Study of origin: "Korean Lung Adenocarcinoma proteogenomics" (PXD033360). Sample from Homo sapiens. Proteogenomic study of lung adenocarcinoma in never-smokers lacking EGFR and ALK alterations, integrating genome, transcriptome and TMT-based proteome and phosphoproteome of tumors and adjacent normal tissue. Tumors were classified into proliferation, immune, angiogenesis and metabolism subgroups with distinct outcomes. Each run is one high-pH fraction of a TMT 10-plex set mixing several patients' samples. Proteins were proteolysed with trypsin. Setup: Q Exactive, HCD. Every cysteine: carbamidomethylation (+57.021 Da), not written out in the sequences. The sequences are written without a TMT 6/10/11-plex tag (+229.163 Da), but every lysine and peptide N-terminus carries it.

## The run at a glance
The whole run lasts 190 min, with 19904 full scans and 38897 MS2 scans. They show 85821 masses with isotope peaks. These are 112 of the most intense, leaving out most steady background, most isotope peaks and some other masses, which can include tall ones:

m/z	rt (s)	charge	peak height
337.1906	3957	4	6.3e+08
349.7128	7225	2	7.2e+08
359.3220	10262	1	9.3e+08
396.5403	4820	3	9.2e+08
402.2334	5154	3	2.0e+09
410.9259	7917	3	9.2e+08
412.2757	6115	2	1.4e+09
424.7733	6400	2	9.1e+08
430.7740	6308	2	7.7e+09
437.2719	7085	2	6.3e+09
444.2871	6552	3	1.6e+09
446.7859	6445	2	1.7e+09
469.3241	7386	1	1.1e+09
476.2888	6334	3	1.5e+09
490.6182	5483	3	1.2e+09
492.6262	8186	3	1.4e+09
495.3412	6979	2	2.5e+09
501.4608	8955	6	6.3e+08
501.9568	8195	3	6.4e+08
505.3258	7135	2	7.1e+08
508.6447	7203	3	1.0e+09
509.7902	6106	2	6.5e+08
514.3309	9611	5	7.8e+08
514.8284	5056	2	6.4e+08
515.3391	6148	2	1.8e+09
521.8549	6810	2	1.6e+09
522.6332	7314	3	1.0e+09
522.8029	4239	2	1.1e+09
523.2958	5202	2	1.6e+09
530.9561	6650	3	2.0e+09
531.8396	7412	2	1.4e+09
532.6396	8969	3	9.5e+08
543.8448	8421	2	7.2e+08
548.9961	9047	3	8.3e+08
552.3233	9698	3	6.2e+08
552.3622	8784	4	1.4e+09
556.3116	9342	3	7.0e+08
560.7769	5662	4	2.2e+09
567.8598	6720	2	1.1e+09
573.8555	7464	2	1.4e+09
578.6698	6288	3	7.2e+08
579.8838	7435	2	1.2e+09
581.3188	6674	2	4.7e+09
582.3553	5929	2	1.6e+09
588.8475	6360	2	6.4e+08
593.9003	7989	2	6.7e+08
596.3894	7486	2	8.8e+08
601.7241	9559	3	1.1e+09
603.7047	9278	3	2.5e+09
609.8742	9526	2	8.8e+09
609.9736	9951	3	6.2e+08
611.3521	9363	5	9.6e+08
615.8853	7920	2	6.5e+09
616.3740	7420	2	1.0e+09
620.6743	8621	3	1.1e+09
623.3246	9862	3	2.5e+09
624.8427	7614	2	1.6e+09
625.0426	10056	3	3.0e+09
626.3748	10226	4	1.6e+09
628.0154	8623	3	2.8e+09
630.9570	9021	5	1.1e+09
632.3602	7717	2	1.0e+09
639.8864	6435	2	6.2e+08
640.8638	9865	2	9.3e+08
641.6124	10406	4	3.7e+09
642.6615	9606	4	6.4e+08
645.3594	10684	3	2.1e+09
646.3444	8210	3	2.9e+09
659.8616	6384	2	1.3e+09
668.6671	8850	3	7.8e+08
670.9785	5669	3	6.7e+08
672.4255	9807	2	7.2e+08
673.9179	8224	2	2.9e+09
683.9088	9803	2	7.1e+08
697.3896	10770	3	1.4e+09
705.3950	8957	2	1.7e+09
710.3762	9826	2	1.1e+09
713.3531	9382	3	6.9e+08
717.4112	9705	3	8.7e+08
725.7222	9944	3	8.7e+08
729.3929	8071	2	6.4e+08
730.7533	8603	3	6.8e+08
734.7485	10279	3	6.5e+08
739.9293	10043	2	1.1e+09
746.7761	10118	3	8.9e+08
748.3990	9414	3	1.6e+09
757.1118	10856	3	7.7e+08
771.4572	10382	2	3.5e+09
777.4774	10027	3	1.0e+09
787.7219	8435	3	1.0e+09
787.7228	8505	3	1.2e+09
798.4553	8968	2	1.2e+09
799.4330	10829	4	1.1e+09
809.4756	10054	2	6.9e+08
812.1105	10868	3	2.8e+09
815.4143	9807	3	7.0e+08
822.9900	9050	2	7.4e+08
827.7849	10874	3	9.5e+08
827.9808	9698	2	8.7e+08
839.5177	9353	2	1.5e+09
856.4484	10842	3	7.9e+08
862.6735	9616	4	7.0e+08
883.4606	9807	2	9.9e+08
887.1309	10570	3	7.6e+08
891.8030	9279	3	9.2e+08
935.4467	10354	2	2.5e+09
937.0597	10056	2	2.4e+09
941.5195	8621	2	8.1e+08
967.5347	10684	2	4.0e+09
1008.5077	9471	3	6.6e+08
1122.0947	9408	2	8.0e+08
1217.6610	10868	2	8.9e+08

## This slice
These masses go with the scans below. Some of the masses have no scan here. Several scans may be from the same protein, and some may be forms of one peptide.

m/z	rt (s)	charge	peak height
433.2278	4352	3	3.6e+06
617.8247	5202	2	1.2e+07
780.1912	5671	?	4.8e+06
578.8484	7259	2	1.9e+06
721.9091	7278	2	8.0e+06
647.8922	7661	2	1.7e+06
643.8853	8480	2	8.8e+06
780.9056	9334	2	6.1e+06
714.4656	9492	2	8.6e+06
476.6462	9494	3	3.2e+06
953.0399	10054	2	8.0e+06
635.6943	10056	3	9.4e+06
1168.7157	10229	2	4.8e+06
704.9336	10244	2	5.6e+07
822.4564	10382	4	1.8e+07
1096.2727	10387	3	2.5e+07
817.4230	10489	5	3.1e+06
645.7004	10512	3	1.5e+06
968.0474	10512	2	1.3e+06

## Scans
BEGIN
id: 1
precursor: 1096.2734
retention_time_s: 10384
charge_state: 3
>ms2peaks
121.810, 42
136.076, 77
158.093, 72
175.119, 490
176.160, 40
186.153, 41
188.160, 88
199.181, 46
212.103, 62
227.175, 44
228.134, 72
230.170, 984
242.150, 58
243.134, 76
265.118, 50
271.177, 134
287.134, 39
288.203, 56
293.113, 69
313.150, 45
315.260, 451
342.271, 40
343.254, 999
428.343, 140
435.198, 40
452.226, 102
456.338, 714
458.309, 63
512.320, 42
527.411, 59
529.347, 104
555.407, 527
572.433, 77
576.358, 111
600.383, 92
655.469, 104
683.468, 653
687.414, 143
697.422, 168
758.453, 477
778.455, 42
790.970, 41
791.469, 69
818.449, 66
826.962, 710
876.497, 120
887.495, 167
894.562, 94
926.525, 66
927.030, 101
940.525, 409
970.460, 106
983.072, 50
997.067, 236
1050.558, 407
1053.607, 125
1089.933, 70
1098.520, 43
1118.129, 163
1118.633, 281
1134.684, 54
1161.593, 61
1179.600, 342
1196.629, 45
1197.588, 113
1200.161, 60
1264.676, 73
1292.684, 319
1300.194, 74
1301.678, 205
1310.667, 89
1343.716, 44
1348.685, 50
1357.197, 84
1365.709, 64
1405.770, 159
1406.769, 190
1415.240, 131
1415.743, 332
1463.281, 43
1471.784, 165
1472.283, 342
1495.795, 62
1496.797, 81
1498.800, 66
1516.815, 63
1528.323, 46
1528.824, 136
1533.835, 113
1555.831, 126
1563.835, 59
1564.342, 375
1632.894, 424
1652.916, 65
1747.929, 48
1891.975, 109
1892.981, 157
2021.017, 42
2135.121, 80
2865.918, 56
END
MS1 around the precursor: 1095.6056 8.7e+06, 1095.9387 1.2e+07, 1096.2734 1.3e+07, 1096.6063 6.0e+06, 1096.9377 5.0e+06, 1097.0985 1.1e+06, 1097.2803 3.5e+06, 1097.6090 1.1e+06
First choice: LIVQPNTRLEGSDVQLLEYEASAAGLIR as its M+2 isotope, probability 99%
Annotated peaks: 136.076 [immonium Y], 158.093 [y1-NH3], 175.119 [y1], 199.181 [internal LL-CO], 212.103 [internal PN], 227.175 [internal LL], 228.134 [internal VQ], 230.170 [intact tag], 242.150 [internal QL], 243.134 [internal LE], 265.118 [internal EY-CO], 271.177 [y2-NH3], 287.134 [internal SAAG], 288.203 [y2], 293.113 [internal EY], 313.150 [internal PNT], 315.260 [a1], 343.254 [b1], 428.343 [a2], 456.338 [b2], 458.309 [y4], 512.320 [y5-NH3], 527.411 [a3], 529.347 [y5], 555.407 [b3], 576.358 [b8^2+], 600.383 [y6], 655.469 [a4], 683.468 [b4], 687.414 [y7], 697.422 [b10^2+], 758.453 [y8], 818.449 [b13-NH3^2+], 826.962 [b13^2+], 876.497 [b14^2+], 887.495 [y9], 894.562 [b6], 940.525 [b15^2+], 997.067 [b16^2+], 1050.558 [y10], 1053.607 [b17^2+], 1089.933 [prec-NH3^3+], 1118.129 [b18^2+], 1118.633 [b18^2+ 13C], 1134.684 [b8-NH3], 1161.593 [y11-H2O], 1179.600 [y11], 1292.684 [y12], 1301.678 [y24^2+], 1357.197 [y25-NH3^2+], 1365.709 [y25^2+], 1405.770 [y13], 1406.769 [y13 13C], 1415.240 [y26^2+], 1415.743 [y26^2+ 13C], 1463.281 [y27-NH3^2+], 1471.784 [y27^2+], 1472.283 [y27^2+ 13C], 1533.835 [y14], 1632.894 [y15], 1652.916 [b13], 1747.929 [y16], 1891.975 [y18], 1892.981 [y18 13C], 2021.017 [y19]

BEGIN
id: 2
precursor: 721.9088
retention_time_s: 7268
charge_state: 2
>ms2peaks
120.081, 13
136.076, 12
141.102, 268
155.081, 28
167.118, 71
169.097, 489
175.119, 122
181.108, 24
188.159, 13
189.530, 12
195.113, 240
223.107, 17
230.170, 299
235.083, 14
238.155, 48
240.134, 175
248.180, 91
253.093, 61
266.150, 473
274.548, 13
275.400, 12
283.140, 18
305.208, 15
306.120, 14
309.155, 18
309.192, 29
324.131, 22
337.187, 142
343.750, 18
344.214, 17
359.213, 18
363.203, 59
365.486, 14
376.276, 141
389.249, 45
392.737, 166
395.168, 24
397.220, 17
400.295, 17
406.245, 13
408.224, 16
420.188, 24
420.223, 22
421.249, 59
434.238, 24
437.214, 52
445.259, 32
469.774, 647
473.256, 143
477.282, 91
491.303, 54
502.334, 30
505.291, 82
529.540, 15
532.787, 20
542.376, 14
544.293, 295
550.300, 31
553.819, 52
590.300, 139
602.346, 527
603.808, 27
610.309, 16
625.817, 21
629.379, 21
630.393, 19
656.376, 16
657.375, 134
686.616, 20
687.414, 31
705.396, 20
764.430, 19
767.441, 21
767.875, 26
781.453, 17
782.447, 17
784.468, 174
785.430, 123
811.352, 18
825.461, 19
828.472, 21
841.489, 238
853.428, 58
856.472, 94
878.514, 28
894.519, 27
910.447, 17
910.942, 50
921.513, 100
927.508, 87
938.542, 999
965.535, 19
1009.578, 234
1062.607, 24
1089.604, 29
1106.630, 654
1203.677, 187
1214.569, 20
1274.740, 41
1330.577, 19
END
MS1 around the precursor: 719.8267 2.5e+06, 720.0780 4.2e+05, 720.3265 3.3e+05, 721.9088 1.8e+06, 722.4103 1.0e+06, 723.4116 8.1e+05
First choice: unknown

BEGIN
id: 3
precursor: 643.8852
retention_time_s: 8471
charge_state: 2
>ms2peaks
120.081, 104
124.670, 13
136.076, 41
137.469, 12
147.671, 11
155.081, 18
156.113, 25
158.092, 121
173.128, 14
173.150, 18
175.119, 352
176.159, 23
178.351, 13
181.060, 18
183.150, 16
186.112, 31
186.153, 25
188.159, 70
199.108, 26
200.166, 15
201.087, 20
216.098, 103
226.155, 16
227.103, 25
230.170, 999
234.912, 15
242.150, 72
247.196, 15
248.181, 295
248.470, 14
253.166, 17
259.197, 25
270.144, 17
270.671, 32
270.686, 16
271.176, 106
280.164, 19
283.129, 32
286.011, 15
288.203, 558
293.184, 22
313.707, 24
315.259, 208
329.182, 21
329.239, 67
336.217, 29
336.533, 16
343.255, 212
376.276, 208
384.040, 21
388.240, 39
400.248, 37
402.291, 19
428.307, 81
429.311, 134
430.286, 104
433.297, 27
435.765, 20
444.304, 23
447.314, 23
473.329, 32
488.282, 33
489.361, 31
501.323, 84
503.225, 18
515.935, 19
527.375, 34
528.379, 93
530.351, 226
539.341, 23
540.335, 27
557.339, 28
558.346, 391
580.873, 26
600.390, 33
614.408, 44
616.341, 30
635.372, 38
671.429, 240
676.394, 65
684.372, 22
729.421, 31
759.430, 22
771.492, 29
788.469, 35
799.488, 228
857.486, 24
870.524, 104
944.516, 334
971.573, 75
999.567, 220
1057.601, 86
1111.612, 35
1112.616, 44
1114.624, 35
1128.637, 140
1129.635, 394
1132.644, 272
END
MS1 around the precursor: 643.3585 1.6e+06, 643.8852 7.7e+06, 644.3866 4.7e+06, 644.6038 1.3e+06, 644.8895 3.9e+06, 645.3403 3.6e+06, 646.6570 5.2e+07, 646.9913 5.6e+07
First choice: ISQLQAELR, probability 99%
Annotated peaks: 158.092 [y1-NH3], 175.119 [y1], 201.087 [internal AE], 216.098 [internal SQ], 230.170 [intact tag], 242.150 [internal QL], 271.176 [y2-NH3], 288.203 [y2], 315.259 [a1], 329.182 [internal SQL], 343.255 [b1], 402.291 [a2], 430.286 [b2], 488.282 [y4], 530.351 [a3], 540.335 [b3-H2O], 558.346 [b3], 616.341 [y5], 635.372 [prec-NH3^2+], 671.429 [b4], 729.421 [y6], 771.492 [a5], 799.488 [b5], 857.486 [y7], 870.524 [b6], 944.516 [y8], 971.573 [a7], 999.567 [b7]

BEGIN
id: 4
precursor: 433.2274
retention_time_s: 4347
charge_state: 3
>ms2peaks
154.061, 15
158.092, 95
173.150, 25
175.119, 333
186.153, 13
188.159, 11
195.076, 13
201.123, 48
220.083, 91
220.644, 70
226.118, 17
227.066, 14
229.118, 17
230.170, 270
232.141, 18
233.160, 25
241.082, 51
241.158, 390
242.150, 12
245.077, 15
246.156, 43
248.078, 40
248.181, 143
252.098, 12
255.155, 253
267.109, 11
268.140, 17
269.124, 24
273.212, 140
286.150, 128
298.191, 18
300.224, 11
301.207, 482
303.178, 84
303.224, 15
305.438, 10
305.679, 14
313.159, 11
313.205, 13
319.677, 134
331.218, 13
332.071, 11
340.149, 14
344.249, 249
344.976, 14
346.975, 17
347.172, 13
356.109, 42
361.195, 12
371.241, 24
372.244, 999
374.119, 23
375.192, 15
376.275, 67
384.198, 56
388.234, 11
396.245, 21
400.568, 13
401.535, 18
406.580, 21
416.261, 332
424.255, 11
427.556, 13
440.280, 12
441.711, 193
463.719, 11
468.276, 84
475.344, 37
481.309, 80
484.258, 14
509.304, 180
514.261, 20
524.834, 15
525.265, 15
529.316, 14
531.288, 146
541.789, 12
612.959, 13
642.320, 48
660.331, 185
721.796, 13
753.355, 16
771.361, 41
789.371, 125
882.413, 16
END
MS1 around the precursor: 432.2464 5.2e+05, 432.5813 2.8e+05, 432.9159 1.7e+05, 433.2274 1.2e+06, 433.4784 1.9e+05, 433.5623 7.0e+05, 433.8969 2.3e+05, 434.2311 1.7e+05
First choice: AAHEEDLQR, probability 99%
Annotated peaks: 158.092 [y1-NH3], 175.119 [y1], 201.123 [internal DL-CO], 227.066 [internal ED-H2O], 229.118 [internal DL], 230.170 [intact tag], 242.150 [internal LQ], 245.077 [internal ED], 255.155 [b3^2+], 267.109 [internal HE], 273.212 [a1], 286.150 [y2-NH3], 301.207 [b1], 303.178 [y2], 319.677 [b4^2+], 344.249 [a2], 356.109 [internal EED-H2O], 372.244 [b2], 374.119 [internal EED], 375.192 [b5-H2O^2+], 384.198 [b5^2+], 416.261 [y3], 427.556 [prec-NH3^3+], 441.711 [b6^2+], 463.719 [y7^2+], 481.309 [a3], 509.304 [b3], 514.261 [y4-NH3], 531.288 [y4], 642.320 [y5-H2O], 660.331 [y5], 771.361 [y6-H2O], 789.371 [y6], 882.413 [b6]

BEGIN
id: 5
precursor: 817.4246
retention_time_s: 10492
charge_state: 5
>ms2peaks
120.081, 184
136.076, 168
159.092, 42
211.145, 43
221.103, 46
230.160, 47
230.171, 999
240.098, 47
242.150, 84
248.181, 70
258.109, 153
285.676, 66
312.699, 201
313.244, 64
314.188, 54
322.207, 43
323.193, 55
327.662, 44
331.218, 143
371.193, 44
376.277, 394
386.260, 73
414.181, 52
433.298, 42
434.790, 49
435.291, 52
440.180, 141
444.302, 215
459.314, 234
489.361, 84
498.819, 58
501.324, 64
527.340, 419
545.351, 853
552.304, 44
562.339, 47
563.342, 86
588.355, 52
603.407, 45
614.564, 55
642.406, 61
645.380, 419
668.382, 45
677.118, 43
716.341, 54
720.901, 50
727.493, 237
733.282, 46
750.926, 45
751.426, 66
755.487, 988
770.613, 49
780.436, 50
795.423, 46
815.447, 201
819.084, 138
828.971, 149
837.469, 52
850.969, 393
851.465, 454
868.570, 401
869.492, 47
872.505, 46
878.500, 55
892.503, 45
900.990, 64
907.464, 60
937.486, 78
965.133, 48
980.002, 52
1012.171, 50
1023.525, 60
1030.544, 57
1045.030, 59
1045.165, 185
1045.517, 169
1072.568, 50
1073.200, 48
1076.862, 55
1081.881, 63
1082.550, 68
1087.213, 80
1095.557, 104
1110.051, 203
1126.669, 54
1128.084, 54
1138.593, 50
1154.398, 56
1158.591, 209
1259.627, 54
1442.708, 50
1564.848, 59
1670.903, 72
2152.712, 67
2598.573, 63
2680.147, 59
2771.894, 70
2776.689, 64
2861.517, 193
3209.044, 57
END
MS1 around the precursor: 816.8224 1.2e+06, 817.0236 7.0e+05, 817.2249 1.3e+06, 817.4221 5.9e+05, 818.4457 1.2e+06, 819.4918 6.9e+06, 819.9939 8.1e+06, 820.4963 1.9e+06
First choice: TLTPIIQEYFEHGDTN[Deamidated]EVAEM[Oxidation]LRDLNLGEMK as its M+1 isotope, probability 35%; TLTPIIQEYFEHGDTNEVAEMLRDLNLGEM[Oxidation]K as its M+2 isotope, probability 35%; TLTPIIQEYFEHGDTNEVAEM[Oxidation]LRDLNLGEMK as its M+2 isotope, probability 15%
Annotated peaks (top candidate): 120.081 [immonium F], 136.076 [immonium Y], 230.171 [intact tag], 331.218 [b1], 371.193 [internal IQE], 376.277 [y1], 414.181 [internal FEH], 440.180 [internal EYF], 444.302 [b2], 527.340 [b3-H2O], 545.351 [b3], 642.406 [b4], 727.493 [a5], 755.487 [b5], 851.465 [b12^2+], 868.570 [b6], 937.486 [b14^2+], 1045.517 [b16^2+], 1110.051 [b17^2+], 1259.627 [b20^2+], 1564.848 [b11]

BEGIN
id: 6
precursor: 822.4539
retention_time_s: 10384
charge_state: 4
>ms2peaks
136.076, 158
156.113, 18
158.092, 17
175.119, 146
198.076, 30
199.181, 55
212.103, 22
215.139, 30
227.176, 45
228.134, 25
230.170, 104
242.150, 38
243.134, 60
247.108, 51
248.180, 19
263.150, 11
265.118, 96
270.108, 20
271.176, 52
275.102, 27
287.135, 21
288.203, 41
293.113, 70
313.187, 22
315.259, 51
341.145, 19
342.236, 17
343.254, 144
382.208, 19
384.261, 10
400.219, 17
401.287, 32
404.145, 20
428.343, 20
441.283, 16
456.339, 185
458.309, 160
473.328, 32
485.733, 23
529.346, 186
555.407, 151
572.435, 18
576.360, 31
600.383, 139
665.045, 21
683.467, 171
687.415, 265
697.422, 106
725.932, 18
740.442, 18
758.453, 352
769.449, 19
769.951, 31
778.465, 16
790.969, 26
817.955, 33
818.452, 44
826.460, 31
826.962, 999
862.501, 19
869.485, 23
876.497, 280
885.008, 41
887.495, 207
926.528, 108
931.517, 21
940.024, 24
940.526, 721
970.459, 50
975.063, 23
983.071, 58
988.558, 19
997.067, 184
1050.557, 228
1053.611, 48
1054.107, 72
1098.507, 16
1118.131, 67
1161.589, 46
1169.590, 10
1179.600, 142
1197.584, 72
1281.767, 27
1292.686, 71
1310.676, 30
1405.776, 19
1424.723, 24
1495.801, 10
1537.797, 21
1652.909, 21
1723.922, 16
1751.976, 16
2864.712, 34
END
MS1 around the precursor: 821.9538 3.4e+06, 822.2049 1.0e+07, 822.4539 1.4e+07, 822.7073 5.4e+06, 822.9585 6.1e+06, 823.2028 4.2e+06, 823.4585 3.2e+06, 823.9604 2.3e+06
First choice: LIVQPNTRLEGSDVQLLEYEASAAGLIR as its M+2 isotope, probability 99%
Annotated peaks: 136.076 [immonium Y], 158.092 [y1-NH3], 175.119 [y1], 199.181 [internal LL-CO], 212.103 [internal PN], 215.139 [internal LE-CO], 227.176 [internal LL], 228.134 [internal VQ], 230.170 [intact tag], 242.150 [internal QL], 243.134 [internal LE], 265.118 [internal EY-CO], 271.176 [y2-NH3], 275.102 [internal EY-H2O], 287.135 [internal SAAG], 288.203 [y2], 293.113 [internal EY], 313.187 [internal AAGL], 315.259 [a1], 343.254 [b1], 384.261 [y3-NH3], 401.287 [y3], 428.343 [a2], 441.283 [y4-NH3], 456.339 [b2], 458.309 [y4], 529.346 [y5], 555.407 [b3], 576.360 [b8^2+], 600.383 [y6], 683.467 [b4], 687.415 [y7], 697.422 [b10^2+], 725.932 [b11^2+], 740.442 [y8-H2O], 758.453 [y8], 769.449 [b12^2+], 769.951 [b12^2+ 13C], 817.955 [b13-H2O^2+], 818.452 [b13-NH3^2+], 826.962 [b13^2+], 869.485 [y9-H2O], 876.497 [b14^2+], 887.495 [y9], 931.517 [b15-H2O^2+], 940.526 [b15^2+], 988.558 [b16-NH3^2+], 997.067 [b16^2+], 1050.557 [y10], 1053.611 [b17^2+], 1054.107 [b17^2+ 13C], 1118.131 [b18^2+], 1161.589 [y11-H2O], 1179.600 [y11], 1292.686 [y12], 1405.776 [y13], 1652.909 [b13], 1751.976 [b14]

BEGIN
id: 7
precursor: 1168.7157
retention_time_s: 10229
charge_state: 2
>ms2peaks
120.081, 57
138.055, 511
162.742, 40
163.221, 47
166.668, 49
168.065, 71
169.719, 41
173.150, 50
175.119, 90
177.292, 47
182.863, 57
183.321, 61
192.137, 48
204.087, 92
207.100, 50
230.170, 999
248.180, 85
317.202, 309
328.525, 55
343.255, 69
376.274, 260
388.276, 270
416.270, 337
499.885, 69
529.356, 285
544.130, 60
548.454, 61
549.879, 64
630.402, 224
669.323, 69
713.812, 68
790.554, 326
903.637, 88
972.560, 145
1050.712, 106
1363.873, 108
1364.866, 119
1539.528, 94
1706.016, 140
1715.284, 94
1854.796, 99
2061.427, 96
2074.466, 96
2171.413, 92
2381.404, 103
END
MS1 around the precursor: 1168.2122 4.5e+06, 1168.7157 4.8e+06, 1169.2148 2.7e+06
First choice: SVLTGGLDALEFIGKK as its M+1 isotope, probability 99%
Annotated peaks: 120.081 [immonium F], 230.170 [intact tag], 317.202 [b1], 376.274 [y1], 388.276 [a2], 416.270 [b2], 529.356 [b3], 630.402 [b4], 790.554 [y3], 903.637 [y4], 972.560 [b8], 1050.712 [y5], 1363.873 [y8], 1364.866 [y8 13C], 1706.016 [y12]

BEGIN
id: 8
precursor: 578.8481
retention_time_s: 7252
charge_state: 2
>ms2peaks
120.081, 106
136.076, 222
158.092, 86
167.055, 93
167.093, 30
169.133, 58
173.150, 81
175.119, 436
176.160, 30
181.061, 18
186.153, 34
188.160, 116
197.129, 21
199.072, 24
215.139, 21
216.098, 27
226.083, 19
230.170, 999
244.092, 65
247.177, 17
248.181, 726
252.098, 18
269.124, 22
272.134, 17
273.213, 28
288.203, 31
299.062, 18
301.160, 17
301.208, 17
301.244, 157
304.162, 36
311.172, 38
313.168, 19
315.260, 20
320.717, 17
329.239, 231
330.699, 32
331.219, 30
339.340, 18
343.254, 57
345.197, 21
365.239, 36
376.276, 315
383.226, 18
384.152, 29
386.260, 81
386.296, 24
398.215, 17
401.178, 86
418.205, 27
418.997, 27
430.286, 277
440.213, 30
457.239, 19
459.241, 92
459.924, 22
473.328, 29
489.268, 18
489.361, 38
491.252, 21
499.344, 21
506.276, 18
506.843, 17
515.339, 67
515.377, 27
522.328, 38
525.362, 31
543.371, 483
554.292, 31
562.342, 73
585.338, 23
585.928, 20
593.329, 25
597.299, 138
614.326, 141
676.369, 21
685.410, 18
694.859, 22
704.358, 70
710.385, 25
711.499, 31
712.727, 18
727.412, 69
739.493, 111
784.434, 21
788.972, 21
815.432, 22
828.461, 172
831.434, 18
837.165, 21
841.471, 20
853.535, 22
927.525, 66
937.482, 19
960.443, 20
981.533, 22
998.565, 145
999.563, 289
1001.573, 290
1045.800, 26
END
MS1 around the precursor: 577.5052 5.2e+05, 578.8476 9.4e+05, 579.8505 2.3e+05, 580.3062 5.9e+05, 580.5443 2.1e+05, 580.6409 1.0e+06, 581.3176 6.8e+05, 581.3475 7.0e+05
First choice: VTLPVNER, probability 99%
Annotated peaks: 158.092 [y1-NH3], 175.119 [y1], 230.170 [intact tag], 301.244 [a1], 304.162 [y2], 311.172 [internal PVN], 329.239 [b1], 401.178 [y3-NH3], 418.205 [y3], 430.286 [b2], 440.213 [internal PVNE], 515.377 [a3], 525.362 [b3-H2O], 543.371 [b3], 597.299 [y5-NH3], 614.326 [y5], 710.385 [y6-NH3], 711.499 [a5], 727.412 [y6], 739.493 [b5], 828.461 [y7], 853.535 [b6]

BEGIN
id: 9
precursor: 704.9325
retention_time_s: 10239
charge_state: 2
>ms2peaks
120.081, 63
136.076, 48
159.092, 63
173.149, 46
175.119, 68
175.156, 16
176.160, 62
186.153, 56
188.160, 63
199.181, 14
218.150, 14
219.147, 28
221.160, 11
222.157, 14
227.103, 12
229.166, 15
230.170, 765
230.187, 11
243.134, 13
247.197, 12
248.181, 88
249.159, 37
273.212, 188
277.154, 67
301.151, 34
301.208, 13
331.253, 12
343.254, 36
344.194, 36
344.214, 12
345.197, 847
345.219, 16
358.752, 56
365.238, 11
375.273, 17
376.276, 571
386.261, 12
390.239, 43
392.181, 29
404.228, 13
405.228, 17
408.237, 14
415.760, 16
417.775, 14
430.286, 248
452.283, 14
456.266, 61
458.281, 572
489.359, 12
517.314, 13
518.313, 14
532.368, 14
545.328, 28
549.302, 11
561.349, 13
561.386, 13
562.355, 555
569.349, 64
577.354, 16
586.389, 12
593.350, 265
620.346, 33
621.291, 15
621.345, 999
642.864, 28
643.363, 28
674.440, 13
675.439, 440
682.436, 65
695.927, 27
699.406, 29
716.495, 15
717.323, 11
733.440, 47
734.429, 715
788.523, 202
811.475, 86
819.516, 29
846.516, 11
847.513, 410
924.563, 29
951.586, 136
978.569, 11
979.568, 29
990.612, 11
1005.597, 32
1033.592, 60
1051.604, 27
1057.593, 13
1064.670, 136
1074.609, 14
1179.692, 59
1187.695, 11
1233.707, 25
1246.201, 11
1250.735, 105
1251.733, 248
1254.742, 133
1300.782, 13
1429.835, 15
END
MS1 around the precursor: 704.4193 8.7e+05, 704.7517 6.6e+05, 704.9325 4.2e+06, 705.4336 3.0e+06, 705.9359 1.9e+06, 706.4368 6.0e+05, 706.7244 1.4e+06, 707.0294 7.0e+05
First choice: DLYILWK, probability 99%
Annotated peaks: 136.076 [immonium Y], 159.092 [immonium W], 230.170 [intact tag], 249.159 [internal LY-CO], 277.154 [internal LY], 345.197 [b1], 376.276 [y1], 390.239 [internal LYI], 430.286 [a2], 458.281 [b2], 545.328 [y2-NH3], 562.355 [y2], 593.350 [a3], 621.345 [b3], 675.439 [y3], 695.927 [prec-H2O^2+], 734.429 [b4], 788.523 [y4], 819.516 [a5], 847.513 [b5], 951.586 [y5], 1005.597 [a6], 1033.592 [b6], 1064.670 [y6]

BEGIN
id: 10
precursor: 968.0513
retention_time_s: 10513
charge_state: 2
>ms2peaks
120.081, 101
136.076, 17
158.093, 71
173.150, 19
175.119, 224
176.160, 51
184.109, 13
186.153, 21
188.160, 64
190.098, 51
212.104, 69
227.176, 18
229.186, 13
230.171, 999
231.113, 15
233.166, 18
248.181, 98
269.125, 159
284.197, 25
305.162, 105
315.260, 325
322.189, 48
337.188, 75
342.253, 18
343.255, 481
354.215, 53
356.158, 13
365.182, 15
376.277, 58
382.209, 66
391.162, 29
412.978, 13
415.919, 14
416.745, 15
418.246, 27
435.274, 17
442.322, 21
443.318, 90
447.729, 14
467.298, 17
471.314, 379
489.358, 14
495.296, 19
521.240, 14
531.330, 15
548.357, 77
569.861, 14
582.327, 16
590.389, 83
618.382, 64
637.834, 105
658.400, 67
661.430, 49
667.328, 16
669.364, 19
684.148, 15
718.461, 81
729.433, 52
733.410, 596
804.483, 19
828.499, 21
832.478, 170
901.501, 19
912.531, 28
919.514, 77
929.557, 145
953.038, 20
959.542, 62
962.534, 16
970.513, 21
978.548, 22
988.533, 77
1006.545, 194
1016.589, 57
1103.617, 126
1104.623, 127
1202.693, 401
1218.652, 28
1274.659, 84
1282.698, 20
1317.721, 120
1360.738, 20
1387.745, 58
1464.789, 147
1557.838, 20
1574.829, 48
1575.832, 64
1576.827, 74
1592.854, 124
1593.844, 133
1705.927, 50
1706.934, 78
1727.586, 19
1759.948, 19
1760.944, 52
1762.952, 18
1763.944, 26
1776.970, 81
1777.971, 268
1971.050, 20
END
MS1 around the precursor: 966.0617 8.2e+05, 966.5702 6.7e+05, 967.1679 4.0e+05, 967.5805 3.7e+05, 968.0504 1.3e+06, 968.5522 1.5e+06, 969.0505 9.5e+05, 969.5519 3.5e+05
First choice: LQFDVSSPNGILLFR, probability 99%
Annotated peaks: 120.081 [immonium F], 158.093 [y1-NH3], 175.119 [y1], 184.109 [internal PN-CO], 212.104 [internal PN], 227.176 [internal IL], 230.171 [intact tag], 269.125 [internal PNG], 284.197 [internal GIL], 305.162 [y2-NH3], 315.260 [a1], 322.189 [y2], 343.255 [b1], 356.158 [internal SPNG], 382.209 [internal PNGI], 391.162 [internal QFD], 418.246 [y3-NH3], 435.274 [y3], 443.318 [a2], 471.314 [b2], 495.296 [internal PNGIL], 531.330 [y4-NH3], 548.357 [y4], 590.389 [a3], 618.382 [b3], 718.461 [y6], 733.410 [b4], 804.483 [a5], 832.478 [b5], 901.501 [b6-H2O], 912.531 [y8-NH3], 919.514 [b6], 929.557 [y8], 959.542 [prec-NH3^2+], 978.548 [a7], 988.533 [b7-H2O], 1006.545 [b7], 1016.589 [y9], 1103.617 [y10], 1104.623 [y10 13C], 1202.693 [y11], 1274.659 [b10], 1317.721 [y12], 1387.745 [b11], 1464.789 [y13], 1574.829 [y14-H2O], 1575.832 [y14-NH3], 1576.827 [y14-NH3 13C], 1592.854 [y14], 1593.844 [y14 13C]

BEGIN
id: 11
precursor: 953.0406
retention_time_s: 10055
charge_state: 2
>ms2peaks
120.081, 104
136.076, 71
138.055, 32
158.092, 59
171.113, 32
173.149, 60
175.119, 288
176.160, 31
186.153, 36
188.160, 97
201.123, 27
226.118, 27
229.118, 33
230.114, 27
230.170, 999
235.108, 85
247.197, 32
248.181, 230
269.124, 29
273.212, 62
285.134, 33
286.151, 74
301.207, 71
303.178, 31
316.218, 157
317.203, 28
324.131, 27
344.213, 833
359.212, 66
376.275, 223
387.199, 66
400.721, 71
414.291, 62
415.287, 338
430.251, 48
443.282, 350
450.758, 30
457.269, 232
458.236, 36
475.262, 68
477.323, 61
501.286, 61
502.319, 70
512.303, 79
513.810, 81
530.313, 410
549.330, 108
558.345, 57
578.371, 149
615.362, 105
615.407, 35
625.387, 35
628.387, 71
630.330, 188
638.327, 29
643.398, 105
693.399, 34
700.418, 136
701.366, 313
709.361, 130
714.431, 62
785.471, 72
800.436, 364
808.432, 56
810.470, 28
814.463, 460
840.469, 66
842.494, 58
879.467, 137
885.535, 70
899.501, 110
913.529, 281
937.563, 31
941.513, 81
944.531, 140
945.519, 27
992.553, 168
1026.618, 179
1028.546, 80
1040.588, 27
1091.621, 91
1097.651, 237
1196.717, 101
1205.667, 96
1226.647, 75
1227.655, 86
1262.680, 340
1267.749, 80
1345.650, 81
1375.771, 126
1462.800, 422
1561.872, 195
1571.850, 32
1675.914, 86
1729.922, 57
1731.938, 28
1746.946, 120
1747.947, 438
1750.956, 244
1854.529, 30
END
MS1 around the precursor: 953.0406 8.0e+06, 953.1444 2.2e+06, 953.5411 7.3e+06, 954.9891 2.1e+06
First choice: NVSLGNVLAVAYATQR, probability 99%
Annotated peaks: 136.076 [immonium Y], 158.092 [y1-NH3], 171.113 [internal LG], 175.119 [y1], 201.123 [internal SL], 230.114 [internal TQ], 230.170 [intact tag], 235.108 [internal AY], 286.151 [y2-NH3], 303.178 [y2], 316.218 [a1], 344.213 [b1], 387.199 [y3-NH3], 415.287 [a2], 443.282 [b2], 458.236 [y4-NH3], 475.262 [y4], 502.319 [a3], 512.303 [b3-H2O], 530.313 [b3], 615.407 [a4], 625.387 [b4-H2O], 638.327 [y5], 643.398 [b4], 700.418 [b5], 709.361 [y6], 808.432 [y7], 814.463 [b6], 879.467 [y8], 885.535 [a7], 913.529 [b7], 944.531 [prec-NH3^2+], 992.553 [y9], 1026.618 [b8], 1091.621 [y10], 1097.651 [b9], 1196.717 [b10], 1205.667 [y11], 1262.680 [y12], 1267.749 [b11], 1375.771 [y13], 1462.800 [y14], 1561.872 [y15]

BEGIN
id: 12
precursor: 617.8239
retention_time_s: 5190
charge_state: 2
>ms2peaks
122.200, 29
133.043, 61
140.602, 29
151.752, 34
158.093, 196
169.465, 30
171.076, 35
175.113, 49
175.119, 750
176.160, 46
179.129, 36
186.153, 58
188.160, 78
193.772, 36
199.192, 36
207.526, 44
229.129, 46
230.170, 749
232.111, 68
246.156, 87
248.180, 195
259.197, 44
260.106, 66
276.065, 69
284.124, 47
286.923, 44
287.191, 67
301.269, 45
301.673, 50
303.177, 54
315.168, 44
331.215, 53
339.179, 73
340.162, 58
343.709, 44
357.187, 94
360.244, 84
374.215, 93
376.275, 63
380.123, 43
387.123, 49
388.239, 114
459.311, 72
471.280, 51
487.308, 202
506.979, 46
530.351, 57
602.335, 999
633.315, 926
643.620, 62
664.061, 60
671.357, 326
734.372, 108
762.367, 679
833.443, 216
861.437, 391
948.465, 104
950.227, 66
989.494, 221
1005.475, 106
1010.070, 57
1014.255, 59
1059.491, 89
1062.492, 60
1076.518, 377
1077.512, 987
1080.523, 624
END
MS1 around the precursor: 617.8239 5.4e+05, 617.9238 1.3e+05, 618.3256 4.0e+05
First choice: GTVDCVQAR, probability 99%
Annotated peaks: 133.043 [immonium C(cam)], 158.093 [y1-NH3], 175.119 [y1], 229.129 [y2-NH3], 230.170 [intact tag], 232.111 [internal CV-CO], 246.156 [y2], 259.197 [a1], 260.106 [internal CV], 276.065 [internal DC], 287.191 [b1], 357.187 [y3-NH3], 360.244 [a2], 374.215 [y3], 388.239 [b2], 459.311 [a3], 487.308 [b3], 602.335 [b4], 633.315 [y5], 734.372 [a5], 762.367 [b5], 833.443 [a6], 861.437 [b6], 948.465 [y8], 989.494 [b7]

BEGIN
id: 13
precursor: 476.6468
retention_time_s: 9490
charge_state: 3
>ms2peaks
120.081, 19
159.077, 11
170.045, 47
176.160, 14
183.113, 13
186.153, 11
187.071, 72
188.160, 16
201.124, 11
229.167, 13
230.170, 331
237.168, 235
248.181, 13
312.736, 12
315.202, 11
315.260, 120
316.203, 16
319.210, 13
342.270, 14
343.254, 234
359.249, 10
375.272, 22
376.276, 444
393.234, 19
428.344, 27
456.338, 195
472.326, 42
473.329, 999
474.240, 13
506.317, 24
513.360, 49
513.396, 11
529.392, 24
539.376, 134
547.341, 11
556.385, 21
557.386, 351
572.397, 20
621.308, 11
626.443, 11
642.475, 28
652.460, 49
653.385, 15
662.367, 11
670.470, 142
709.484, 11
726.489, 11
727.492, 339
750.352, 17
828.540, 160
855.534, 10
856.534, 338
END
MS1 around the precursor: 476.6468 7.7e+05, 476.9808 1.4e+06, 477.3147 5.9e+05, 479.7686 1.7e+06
First choice: ILTLGEVPK, probability 99%
Annotated peaks: 159.077 [internal GE-CO], 187.071 [internal GE], 230.170 [intact tag], 237.168 [y2^2+], 315.260 [a1], 343.254 [b1], 359.249 [y1-NH3], 376.276 [y1], 428.344 [a2], 456.338 [b2], 473.329 [y2], 529.392 [a3], 539.376 [b3-H2O], 557.386 [b3], 572.397 [y3], 642.475 [a4], 652.460 [b4-H2O], 670.470 [b4], 709.484 [b5-H2O], 727.492 [b5], 828.540 [a6], 856.534 [b6]

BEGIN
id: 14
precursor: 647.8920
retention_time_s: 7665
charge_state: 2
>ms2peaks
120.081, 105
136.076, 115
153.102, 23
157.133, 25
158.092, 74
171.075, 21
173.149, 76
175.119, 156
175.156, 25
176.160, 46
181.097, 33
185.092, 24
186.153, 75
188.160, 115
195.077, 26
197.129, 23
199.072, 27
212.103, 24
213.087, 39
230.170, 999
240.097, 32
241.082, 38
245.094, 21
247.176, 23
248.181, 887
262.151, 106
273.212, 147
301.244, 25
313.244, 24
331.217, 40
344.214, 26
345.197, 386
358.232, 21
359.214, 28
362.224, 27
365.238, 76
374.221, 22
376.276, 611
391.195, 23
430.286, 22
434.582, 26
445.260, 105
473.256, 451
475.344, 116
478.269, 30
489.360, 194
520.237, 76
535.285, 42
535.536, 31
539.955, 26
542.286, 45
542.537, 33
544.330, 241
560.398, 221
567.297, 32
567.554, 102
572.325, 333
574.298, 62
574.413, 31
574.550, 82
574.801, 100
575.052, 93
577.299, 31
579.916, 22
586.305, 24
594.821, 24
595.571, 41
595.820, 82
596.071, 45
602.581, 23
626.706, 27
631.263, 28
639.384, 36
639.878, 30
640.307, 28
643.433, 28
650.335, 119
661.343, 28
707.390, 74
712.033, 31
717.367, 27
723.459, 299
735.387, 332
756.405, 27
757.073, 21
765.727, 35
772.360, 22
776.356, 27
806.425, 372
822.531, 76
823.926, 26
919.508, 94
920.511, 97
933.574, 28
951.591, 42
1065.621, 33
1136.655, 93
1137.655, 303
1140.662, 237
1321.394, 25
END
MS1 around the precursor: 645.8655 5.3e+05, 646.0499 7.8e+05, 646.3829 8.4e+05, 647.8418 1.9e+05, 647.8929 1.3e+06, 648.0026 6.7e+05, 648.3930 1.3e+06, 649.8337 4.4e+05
First choice: DQVYALK, probability 99%
Annotated peaks: 136.076 [immonium Y], 230.170 [intact tag], 345.197 [b1], 376.276 [y1], 391.195 [internal QVY], 445.260 [a2], 473.256 [b2], 489.360 [y2], 544.330 [a3], 560.398 [y3], 572.325 [b3], 639.384 [prec-NH3^2+], 707.390 [a4], 723.459 [y4], 735.387 [b4], 806.425 [b5], 822.531 [y5], 919.508 [b6], 920.511 [b6 13C]

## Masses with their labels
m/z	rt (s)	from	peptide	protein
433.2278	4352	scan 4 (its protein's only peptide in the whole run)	AAHEEDLQR	CROCC (rests on one peptide)
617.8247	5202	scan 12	GTVDCVQAR	PDCD4
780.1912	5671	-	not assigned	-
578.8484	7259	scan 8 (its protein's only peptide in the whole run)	VTLPVNER	WDFY3 (rests on one peptide)
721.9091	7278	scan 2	not assigned	-
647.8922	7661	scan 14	DQVYALK	XPO7
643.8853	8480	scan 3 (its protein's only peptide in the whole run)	ISQLQAELR	B3GAT3 (rests on one peptide)
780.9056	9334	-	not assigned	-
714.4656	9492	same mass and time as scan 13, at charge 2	ILTLGEVPK	XPO7
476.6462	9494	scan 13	ILTLGEVPK	XPO7
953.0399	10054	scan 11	NVSLGNVLAVAYATQR	DPP3
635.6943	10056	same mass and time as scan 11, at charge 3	NVSLGNVLAVAYATQR	DPP3
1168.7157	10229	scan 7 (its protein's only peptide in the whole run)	SVLTGGLDALEFIGKK as its M+1 isotope	FAM114A1 (rests on one peptide)
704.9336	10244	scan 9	DLYILWK	DPP3
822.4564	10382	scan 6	LIVQPNTRLEGSDVQLLEYEASAAGLIR as its M+2 isotope	DPP3
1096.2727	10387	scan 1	LIVQPNTRLEGSDVQLLEYEASAAGLIR as its M+2 isotope	DPP3
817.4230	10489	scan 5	TLTPIIQEYFEHGDTN[Deamidated]EVAEM[Oxidation]LRDLNLGEMK as its M+1 isotope (modification uncertain)	PDCD4
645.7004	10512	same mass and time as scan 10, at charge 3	LQFDVSSPNGILLFR	XPO7
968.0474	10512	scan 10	LQFDVSSPNGILLFR	XPO7

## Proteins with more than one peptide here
- Scans 1, 6, 9 and 11: 3 peptides of Dipeptidyl peptidase 3 (DPP3, Q9NY33). These scans cover residues 406-421, 433-439 and 671-698 of its 737 residues.
- Scans 5 and 12: 2 peptides of Programmed cell death protein 4 (PDCD4, Q53EL6). These scans cover residues 167-197 and 284-292 of its 469 residues.
- Scans 10, 13 and 14: 3 peptides of Exportin-7 (XPO7, Q9UIA9). These scans cover residues 786-800 and 813-828 of its 1087 residues.